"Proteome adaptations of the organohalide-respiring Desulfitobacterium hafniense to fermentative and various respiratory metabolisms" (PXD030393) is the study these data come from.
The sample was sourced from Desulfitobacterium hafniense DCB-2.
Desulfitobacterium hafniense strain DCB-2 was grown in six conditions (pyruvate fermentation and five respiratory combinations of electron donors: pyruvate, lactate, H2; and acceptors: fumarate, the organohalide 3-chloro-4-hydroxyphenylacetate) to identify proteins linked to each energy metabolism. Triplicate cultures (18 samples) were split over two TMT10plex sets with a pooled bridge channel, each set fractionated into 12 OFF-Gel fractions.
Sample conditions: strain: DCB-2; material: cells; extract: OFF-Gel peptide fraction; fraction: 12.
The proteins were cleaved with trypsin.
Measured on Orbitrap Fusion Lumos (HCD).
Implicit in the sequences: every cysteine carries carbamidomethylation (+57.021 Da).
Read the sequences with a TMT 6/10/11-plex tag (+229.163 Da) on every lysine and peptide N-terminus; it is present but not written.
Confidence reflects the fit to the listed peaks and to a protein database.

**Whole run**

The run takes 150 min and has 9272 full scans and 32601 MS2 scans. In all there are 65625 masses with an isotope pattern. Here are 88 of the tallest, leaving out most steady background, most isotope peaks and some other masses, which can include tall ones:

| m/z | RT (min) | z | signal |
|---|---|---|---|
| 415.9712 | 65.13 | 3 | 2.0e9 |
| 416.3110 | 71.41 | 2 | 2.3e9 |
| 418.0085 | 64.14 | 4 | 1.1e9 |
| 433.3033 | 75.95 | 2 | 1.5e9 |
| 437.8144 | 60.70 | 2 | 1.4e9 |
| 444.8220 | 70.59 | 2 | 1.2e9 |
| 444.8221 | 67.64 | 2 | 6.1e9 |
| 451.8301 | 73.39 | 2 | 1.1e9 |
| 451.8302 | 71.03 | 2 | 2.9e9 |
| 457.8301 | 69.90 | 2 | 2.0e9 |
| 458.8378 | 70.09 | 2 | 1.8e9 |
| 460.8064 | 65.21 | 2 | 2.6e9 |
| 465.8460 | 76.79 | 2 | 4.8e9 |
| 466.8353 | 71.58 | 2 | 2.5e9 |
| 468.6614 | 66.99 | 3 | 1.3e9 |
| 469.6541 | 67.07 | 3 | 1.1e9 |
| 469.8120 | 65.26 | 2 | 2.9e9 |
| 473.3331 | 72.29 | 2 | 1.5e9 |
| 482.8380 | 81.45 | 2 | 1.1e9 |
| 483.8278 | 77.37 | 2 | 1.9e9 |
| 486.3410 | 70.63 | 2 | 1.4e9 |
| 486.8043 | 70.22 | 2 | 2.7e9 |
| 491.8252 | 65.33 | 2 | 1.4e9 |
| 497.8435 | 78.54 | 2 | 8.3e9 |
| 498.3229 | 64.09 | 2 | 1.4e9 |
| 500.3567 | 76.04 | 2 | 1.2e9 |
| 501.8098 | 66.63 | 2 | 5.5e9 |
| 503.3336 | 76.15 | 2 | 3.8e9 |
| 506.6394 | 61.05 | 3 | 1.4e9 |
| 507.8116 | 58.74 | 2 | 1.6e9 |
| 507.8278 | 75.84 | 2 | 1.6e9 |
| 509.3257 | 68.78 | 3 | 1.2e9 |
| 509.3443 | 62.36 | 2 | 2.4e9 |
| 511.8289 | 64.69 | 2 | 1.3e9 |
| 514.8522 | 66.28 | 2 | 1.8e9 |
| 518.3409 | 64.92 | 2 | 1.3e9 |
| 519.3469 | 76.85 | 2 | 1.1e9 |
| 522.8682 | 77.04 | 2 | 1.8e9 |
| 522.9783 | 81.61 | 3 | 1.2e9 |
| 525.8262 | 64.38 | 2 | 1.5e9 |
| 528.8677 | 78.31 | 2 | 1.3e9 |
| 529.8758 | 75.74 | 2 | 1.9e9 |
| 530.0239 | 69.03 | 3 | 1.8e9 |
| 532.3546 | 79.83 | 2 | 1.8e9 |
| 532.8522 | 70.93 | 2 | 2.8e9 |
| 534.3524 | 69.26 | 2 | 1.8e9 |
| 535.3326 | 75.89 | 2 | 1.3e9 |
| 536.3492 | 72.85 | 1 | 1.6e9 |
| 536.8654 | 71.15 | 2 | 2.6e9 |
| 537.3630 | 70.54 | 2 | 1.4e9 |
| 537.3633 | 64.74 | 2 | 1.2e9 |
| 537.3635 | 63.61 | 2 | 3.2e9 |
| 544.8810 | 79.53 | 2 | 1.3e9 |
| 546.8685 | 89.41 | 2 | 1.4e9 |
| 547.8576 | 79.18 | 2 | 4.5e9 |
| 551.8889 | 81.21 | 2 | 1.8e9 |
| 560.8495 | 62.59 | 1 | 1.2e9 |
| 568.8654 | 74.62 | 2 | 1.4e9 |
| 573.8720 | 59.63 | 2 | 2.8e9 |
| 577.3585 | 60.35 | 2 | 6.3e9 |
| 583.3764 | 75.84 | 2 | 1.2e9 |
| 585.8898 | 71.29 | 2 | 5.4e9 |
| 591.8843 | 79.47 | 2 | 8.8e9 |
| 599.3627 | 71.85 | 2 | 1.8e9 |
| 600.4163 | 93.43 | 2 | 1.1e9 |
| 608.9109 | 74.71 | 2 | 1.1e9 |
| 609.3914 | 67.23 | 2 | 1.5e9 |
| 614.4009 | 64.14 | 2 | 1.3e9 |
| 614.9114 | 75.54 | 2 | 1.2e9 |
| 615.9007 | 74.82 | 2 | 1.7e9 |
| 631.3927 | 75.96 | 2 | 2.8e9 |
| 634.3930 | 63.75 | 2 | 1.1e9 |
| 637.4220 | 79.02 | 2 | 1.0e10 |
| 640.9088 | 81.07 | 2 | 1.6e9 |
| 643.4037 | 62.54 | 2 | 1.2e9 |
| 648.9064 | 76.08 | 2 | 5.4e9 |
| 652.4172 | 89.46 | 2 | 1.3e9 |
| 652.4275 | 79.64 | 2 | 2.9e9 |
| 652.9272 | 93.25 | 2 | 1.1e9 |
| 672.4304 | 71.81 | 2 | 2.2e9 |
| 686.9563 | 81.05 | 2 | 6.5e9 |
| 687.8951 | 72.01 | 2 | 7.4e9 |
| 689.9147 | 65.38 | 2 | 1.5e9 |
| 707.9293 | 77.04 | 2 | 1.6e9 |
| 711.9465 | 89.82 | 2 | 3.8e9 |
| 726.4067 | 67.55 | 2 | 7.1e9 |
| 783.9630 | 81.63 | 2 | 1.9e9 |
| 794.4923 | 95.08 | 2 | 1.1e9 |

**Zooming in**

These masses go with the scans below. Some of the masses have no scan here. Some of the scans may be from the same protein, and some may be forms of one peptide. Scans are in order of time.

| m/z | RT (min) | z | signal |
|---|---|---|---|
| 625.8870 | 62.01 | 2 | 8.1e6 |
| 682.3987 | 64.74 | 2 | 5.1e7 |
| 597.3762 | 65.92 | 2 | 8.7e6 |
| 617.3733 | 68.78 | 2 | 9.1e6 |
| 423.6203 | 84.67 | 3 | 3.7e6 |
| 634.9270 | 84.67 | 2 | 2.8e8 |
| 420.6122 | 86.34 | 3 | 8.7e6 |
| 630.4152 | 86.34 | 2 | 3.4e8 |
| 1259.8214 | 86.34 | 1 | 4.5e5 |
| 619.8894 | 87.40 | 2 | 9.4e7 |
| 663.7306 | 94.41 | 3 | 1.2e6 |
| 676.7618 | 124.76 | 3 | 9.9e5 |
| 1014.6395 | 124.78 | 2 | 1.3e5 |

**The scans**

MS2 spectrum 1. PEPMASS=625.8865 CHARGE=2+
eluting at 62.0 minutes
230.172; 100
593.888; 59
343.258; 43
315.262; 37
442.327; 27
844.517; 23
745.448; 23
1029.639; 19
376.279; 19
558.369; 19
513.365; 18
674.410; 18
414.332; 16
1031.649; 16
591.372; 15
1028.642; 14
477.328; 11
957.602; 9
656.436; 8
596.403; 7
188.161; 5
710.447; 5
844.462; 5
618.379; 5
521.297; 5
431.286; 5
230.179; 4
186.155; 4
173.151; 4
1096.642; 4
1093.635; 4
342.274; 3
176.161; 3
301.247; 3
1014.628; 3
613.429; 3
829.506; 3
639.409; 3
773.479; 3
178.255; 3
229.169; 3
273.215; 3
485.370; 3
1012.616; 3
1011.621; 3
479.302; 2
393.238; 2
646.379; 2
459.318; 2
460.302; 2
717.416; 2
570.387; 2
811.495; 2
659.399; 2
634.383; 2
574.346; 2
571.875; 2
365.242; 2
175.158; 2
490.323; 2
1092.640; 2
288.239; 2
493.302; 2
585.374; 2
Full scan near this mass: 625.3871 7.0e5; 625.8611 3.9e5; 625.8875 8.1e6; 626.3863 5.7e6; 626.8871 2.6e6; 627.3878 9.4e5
Marked peaks: y1+ = 376.279; y2+ = 477.328; y3+ = 591.372; b1+ = 343.258; b2+ = 442.327; b3+ = 513.365; y2-H2O+ = 459.318; y2-NH3+ = 460.302; y3-NH3+ = 574.346; y4-CH4SO+ = 674.410; y5-CH4SO+ = 745.448; y6-CH4SO+ = 844.517; b4-CH4SO+ = 596.403; b5-CH4SO+ = 710.447; b6-CH4SO+ = 811.495; a1+ = 315.262; a2+ = 414.332; a3+ = 485.370; precursor-CH4SO++ = 593.888; cleaved tag = 230.172
Peptide call: IVAM(+15.99)NTK, very high
Source protein: FAD:protein FMN transferase (Dhaf_1504, B8FP31)

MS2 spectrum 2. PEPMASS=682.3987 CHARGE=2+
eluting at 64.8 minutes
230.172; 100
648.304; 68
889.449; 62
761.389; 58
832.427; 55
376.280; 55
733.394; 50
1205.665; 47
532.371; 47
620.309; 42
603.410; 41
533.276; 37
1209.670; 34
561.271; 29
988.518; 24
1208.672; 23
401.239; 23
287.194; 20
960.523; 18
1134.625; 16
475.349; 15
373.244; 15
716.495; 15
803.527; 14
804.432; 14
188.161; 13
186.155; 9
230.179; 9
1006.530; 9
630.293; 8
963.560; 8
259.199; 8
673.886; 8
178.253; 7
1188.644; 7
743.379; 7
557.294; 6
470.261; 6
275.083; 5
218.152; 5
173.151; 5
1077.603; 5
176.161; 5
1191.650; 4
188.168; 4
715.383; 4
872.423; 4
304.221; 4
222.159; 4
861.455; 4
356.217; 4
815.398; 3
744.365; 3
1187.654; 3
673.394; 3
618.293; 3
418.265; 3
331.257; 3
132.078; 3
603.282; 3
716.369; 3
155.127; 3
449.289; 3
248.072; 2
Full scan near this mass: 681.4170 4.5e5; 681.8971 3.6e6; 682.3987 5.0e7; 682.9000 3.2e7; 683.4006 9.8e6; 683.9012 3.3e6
Marked peaks: y1+ = 376.280; y2+ = 475.349; y3+ = 532.371; y4+ = 603.410; y5+ = 716.495; y6+ = 803.527; y7+ = 963.560; y8+ = 1077.603; b1+ = 287.194; b2+ = 401.239; b3+ = 561.271; b4+ = 648.304; b5+ = 761.389; b6+ = 832.427; b7+ = 889.449; b8+ = 988.518; b4-H2O+ = 630.293; b5-H2O+ = 743.379; b5-NH3+ = 744.365; b6-NH3+ = 815.398; b7-NH3+ = 872.423; a1+ = 259.199; a2+ = 373.244; a3+ = 533.276; a4+ = 620.309; a5+ = 733.394; a6+ = 804.432; a7+ = 861.455; a8+ = 960.523; precursor-H2O++ = 673.394; precursor-NH3++ = 673.886; internal CS = 248.072; internal NC = 275.083; cleaved tag = 230.172
Peptide call: GNCSLAGVK, very high
Source protein: Argininosuccinate synthase (argG, B8FWX2)

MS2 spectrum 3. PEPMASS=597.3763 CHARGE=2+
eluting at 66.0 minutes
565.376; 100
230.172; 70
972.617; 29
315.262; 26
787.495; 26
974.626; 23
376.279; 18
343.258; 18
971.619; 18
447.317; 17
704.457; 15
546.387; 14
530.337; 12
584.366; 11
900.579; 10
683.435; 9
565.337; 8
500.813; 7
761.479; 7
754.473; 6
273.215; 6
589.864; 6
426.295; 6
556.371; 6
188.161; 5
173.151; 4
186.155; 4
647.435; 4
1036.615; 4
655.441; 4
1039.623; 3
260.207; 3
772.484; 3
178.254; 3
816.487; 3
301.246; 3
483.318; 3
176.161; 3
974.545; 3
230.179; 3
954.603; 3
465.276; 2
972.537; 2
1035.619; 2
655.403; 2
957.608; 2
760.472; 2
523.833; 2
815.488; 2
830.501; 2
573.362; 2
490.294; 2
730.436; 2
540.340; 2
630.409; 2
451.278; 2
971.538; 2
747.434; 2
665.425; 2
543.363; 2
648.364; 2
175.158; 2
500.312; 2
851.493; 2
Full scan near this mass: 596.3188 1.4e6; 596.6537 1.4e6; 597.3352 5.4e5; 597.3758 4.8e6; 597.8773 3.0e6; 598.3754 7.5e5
Marked peaks: y1+ = 376.279; y2+ = 447.317; y3+ = 546.387; y4+ = 647.435; y5+ = 704.457; y6+ = 851.493; b1+ = 343.258; b2+ = 490.294; b4+ = 648.364; b5+ = 747.434; y4-NH3+ = 630.409; y6-CH4SO+ = 787.495; b2-CH4SO+ = 426.295; b3-CH4SO+ = 483.318; b4-CH4SO+ = 584.366; b5-CH4SO+ = 683.435; b6-CH4SO+ = 754.473; a1+ = 315.262; precursor-CH4SO++ = 565.376; cleaved tag = 230.172
Peptide call: LM(+15.99)GTVAK, very high
Source protein: FAD:protein FMN transferase (Dhaf_1504, B8FP31)

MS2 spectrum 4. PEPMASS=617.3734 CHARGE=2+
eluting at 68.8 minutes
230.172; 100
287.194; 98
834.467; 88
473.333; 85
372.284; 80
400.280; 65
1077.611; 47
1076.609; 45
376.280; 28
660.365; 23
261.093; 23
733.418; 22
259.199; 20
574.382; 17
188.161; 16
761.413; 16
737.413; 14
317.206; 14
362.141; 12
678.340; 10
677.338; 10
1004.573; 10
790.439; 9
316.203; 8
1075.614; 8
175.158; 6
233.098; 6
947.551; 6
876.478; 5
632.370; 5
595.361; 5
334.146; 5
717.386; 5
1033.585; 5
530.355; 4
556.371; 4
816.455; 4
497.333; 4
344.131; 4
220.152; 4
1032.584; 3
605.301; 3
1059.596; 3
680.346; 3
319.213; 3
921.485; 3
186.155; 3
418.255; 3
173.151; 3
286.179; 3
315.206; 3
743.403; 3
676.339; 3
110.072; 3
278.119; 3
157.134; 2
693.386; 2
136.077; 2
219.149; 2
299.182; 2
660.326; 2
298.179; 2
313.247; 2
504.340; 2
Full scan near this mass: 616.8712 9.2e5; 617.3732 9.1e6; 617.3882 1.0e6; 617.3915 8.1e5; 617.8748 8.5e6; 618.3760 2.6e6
Marked peaks: y1+ = 376.280; y2+ = 473.333; y3+ = 574.382; y4+ = 737.413; y5+ = 834.467; y6+ = 947.551; b1+ = 287.194; b2+ = 400.280; b3+ = 497.333; b4+ = 660.365; b5+ = 761.413; y3-H2O+ = 556.371; y5-H2O+ = 816.455; b5-H2O+ = 743.403; a1+ = 259.199; a2+ = 372.284; a4+ = 632.370; a5+ = 733.418; internal PM(+31.99)-CO = 233.098; internal PM(+31.99) = 261.093; internal PM(+31.99)T-H2O = 344.131; internal PM(+31.99)T = 362.141; cleaved tag = 230.172
Peptide call: GLPM(+31.99)TPK, high
Source protein: 4Fe-4S ferredoxin-type domain-containing protein (Dhaf_3083, B8G045)

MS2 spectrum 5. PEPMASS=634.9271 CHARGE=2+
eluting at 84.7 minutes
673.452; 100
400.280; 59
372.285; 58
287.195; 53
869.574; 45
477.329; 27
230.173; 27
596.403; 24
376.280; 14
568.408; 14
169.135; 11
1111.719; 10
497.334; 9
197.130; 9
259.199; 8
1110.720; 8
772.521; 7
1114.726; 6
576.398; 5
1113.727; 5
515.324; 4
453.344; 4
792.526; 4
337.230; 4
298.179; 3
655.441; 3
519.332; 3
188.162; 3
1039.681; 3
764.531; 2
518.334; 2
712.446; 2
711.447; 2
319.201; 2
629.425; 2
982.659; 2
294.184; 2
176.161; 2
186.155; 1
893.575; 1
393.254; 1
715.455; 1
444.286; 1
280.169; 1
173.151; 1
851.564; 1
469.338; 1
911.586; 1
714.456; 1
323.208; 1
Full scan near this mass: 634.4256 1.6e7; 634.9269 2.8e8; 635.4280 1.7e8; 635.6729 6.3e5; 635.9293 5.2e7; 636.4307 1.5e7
Marked peaks: y1+ = 376.280; y2+ = 477.329; y3+ = 576.398; y4+ = 673.452; y4++ = 337.230; y5+ = 772.521; y6+ = 869.574; y7+ = 982.659; b1+ = 287.195; b2+ = 400.280; b3+ = 497.334; b4+ = 596.403; b6+ = 792.526; b7+ = 893.575; y4-H2O+ = 655.441; y6-H2O+ = 851.564; a1+ = 259.199; a2+ = 372.285; a3+ = 469.338; a4+ = 568.408; a6+ = 764.531; internal PV-CO = 169.135; internal PV = 197.130; internal PVT-H2O = 280.169; internal PVP = 294.184; internal PVT = 298.179; internal PVPV = 393.254; cleaved tag = 230.173
Peptide call: GIPVPVTK, very high
Source protein: Argininosuccinate synthase (argG, B8FWX2)

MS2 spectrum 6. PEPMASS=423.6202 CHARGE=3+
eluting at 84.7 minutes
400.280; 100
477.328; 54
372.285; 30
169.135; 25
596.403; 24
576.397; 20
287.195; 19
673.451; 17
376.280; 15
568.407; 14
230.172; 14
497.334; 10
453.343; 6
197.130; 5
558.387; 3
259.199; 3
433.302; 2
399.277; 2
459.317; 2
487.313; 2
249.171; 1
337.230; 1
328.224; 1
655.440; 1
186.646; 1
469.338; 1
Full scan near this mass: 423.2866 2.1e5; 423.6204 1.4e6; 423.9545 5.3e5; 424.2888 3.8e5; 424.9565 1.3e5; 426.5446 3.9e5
Same neutral mass as scan 5, at another charge and at about the same time. The peaks in common include scan 5's b2+, b3+, b4+, y1+, y2+, y3+, y4+ and y4++.
Marked peaks: y1+ = 376.280; y2+ = 477.328; y3+ = 576.397; y4+ = 673.451; y4++ = 337.230; b1+ = 287.195; b2+ = 400.280; b3+ = 497.334; b4+ = 596.403; y2-H2O+ = 459.317; y3-H2O+ = 558.387; y4-H2O+ = 655.440; y4-H2O++ = 328.224; a1+ = 259.199; a2+ = 372.285; a3+ = 469.338; a4+ = 568.407; internal PV-CO = 169.135; internal PV = 197.130; cleaved tag = 230.172
Peptide call: GIPVPVTK, very high
Source protein: Argininosuccinate synthase (argG, B8FWX2)

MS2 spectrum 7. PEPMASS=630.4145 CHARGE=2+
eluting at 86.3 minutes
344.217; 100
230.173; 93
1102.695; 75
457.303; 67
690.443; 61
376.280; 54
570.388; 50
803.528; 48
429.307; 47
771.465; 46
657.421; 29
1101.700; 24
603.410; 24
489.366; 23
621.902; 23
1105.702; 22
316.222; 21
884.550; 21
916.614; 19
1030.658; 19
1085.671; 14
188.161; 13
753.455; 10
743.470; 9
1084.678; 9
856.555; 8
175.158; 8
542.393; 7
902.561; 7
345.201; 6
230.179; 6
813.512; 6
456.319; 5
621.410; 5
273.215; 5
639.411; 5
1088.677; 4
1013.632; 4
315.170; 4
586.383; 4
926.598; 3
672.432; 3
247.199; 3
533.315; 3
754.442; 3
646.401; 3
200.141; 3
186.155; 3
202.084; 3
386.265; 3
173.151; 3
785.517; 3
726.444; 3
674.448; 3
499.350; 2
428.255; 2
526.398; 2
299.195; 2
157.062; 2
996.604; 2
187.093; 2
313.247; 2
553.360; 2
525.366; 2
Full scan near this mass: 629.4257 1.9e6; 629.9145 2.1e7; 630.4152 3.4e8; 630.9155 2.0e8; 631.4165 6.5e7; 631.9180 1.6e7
Marked peaks: y1+ = 376.280; y2+ = 489.366; y3+ = 603.410; y4+ = 690.443; y5+ = 803.528; y6+ = 916.614; b1+ = 344.217; b2+ = 457.303; b3+ = 570.388; b4+ = 657.421; b5+ = 771.465; b6+ = 884.550; y3-NH3+ = 586.383; y4-H2O+ = 672.432; y5-H2O+ = 785.517; b3-NH3+ = 553.360; b4-H2O+ = 639.411; b5-H2O+ = 753.455; b5-NH3+ = 754.442; a1+ = 316.222; a2+ = 429.307; a3+ = 542.393; a5+ = 743.470; a6+ = 856.555; precursor-H2O++ = 621.410; precursor-NH3++ = 621.902; internal SN = 202.084; internal LSN = 315.170; internal ILSN = 428.255; cleaved tag = 230.173
Peptide call: NILSNIK, very high
Source protein: 4Fe-4S ferredoxin-type domain-containing protein (Dhaf_3083, B8G045)

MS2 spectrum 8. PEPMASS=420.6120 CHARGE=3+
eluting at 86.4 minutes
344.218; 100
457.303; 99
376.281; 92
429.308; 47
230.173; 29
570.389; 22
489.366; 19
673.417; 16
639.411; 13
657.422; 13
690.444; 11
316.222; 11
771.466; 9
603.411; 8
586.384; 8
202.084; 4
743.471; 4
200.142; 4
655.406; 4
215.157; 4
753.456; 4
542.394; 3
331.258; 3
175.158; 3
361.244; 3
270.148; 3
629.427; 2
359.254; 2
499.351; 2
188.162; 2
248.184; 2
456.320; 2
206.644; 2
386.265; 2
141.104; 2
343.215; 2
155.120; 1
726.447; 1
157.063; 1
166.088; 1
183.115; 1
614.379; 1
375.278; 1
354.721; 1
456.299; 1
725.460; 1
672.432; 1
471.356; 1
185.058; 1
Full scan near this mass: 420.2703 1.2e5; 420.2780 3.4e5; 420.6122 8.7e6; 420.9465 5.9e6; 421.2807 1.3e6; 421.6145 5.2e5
The same neutral mass as scan 7, at another charge and at about the same time. Recurring here: scan 7's b2+, b3+, b4+, b5+, y1+, y2+, y3+ and y4+.
Marked peaks: y1+ = 376.281; y2+ = 489.366; y3+ = 603.411; y4+ = 690.444; b1+ = 344.218; b2+ = 457.303; b3+ = 570.389; b4+ = 657.422; b5+ = 771.466; y1-NH3+ = 359.254; y2-H2O+ = 471.356; y3-NH3+ = 586.384; y4-H2O+ = 672.432; y4-NH3+ = 673.417; b4-H2O+ = 639.411; b5-H2O+ = 753.456; a1+ = 316.222; a2+ = 429.308; a3+ = 542.394; a4+ = 629.427; a5+ = 743.471; internal SN = 202.084; cleaved tag = 230.173
Peptide call: NILSNIK, very high
Source protein: 4Fe-4S ferredoxin-type domain-containing protein (Dhaf_3083, B8G045)

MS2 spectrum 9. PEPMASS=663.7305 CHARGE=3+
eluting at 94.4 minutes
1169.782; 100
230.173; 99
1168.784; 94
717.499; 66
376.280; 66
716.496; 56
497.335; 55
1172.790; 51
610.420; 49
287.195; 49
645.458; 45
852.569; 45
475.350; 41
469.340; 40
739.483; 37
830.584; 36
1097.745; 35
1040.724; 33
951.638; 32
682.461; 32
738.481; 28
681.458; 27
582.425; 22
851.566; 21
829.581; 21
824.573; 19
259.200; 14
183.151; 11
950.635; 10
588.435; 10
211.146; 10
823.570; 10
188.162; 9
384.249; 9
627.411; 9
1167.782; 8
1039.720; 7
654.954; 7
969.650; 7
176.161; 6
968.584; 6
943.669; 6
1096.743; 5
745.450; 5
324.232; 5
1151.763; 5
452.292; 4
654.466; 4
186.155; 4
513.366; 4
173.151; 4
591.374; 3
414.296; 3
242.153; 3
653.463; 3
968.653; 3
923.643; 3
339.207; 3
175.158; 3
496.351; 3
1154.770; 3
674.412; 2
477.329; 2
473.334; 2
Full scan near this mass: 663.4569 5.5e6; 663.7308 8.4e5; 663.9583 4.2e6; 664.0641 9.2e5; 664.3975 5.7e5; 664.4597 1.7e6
Marked peaks: y1+ = 376.280; y2+ = 477.329; y3+ = 591.374; b2+ = 414.296; b3+ = 513.366; b4+ = 627.411; b8+ = 968.584; y4-CH4SO+ = 674.412; y5-CH4SO+ = 745.450; cleaved tag = 230.173
Peptide call: AIVNLGGNIVAM(+15.99)NTK, very low
Source protein: FAD:protein FMN transferase (Dhaf_1504, B8FP31), if the peptide is right

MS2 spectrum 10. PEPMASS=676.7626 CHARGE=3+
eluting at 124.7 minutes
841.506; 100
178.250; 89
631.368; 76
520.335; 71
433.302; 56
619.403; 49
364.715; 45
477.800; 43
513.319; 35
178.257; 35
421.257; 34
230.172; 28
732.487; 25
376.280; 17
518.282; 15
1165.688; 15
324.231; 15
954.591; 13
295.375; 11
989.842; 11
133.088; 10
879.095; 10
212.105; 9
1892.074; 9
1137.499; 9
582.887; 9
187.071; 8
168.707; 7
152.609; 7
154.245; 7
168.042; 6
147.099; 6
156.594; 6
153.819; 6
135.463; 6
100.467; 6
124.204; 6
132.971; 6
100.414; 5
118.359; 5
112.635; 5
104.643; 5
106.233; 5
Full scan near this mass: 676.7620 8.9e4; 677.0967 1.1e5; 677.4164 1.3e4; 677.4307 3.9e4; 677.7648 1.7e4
Marked peaks: y1+ = 376.280; y2+ = 433.302; y3+ = 520.335; y4+ = 619.403; y5+ = 732.487; b3+ = 518.282; b4+ = 631.368; b6+ = 841.506; b7+ = 954.591; b10-H2O+ = 1165.688; internal LPL = 324.231; cleaved tag = 230.172
Peptide call: NSSLPLLAASLLVSGK, very high
Source protein: UDP-N-acetylglucosamine 1-carboxyvinyltransferase (murA, B8FT54)

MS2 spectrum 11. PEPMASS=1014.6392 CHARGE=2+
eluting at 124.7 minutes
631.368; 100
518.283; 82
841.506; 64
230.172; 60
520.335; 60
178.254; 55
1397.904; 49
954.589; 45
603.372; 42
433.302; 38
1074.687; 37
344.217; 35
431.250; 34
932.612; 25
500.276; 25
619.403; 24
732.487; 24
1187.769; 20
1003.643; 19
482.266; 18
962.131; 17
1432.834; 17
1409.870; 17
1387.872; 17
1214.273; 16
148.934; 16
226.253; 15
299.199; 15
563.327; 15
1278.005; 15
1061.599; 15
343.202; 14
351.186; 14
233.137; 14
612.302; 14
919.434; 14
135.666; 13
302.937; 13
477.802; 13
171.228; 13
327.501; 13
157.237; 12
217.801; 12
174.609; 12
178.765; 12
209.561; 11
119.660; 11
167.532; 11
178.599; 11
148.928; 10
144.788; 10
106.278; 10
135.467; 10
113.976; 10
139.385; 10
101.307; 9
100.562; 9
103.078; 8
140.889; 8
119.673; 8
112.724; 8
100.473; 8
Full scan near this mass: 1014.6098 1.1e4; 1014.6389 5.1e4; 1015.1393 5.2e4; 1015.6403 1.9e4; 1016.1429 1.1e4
Same neutral mass as scan 10, in a different charge state and at about the same time. Recurring here: scan 10's b3+, b4+, b6+, b7+, y2+, y3+, y4+ and y5+.
Marked peaks: y2+ = 433.302; y3+ = 520.335; y4+ = 619.403; y5+ = 732.487; y7+ = 932.612; y8+ = 1003.643; y9+ = 1074.687; y10+ = 1187.769; y12+ = 1397.904; b1+ = 344.217; b2+ = 431.250; b3+ = 518.283; b4+ = 631.368; b6+ = 841.506; b7+ = 954.589; b12+ = 1409.870; b3-H2O+ = 500.276; a4+ = 603.372; internal LAAS = 343.202; cleaved tag = 230.172
Peptide call: NSSLPLLAASLLVSGK, very high
Source protein: UDP-N-acetylglucosamine 1-carboxyvinyltransferase (murA, B8FT54)

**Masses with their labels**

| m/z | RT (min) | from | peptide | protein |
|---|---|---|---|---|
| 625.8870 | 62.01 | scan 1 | IVAM(+15.99)NTK | FAD:protein FMN transferase (B8FP31) |
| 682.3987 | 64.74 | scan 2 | GNCSLAGVK | argG |
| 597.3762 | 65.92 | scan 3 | LM(+15.99)GTVAK | FAD:protein FMN transferase (B8FP31) |
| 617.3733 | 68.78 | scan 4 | GLPM(+31.99)TPK | 4Fe-4S ferredoxin-type domain-containing protein (B8G045) |
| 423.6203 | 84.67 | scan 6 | GIPVPVTK | argG |
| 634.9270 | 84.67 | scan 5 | GIPVPVTK | argG |
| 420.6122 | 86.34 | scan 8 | NILSNIK | 4Fe-4S ferredoxin-type domain-containing protein (B8G045) |
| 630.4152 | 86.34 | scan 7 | NILSNIK | 4Fe-4S ferredoxin-type domain-containing protein (B8G045) |
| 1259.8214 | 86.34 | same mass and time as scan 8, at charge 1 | NILSNIK | 4Fe-4S ferredoxin-type domain-containing protein (B8G045) |
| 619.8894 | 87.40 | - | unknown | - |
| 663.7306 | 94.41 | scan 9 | AIVNLGGNIVAM(+15.99)NTK (only a guess) | FAD:protein FMN transferase (B8FP31), if the peptide is right |
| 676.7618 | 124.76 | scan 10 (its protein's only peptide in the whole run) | NSSLPLLAASLLVSGK | murA (rests on one peptide) |
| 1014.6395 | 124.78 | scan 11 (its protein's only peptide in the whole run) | NSSLPLLAASLLVSGK | murA (rests on one peptide) |

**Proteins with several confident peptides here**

- Scans 1 and 3: 2 peptides of FAD:protein FMN transferase (Dhaf_1504, B8FP31). These scans cover residues 48-54 and 218-224 of its 366 residues. Scan 9 may belong here too.
- Scans 2, 5 and 6: 2 peptides of Argininosuccinate synthase (argG, B8FWX2). These scans cover residues 162-169 and 345-353 of its 401 residues.
- Scans 4, 7 and 8: 2 peptides of 4Fe-4S ferredoxin-type domain-containing protein (Dhaf_3083, B8G045). These scans cover residues 393-399 and 625-631 of its 717 residues.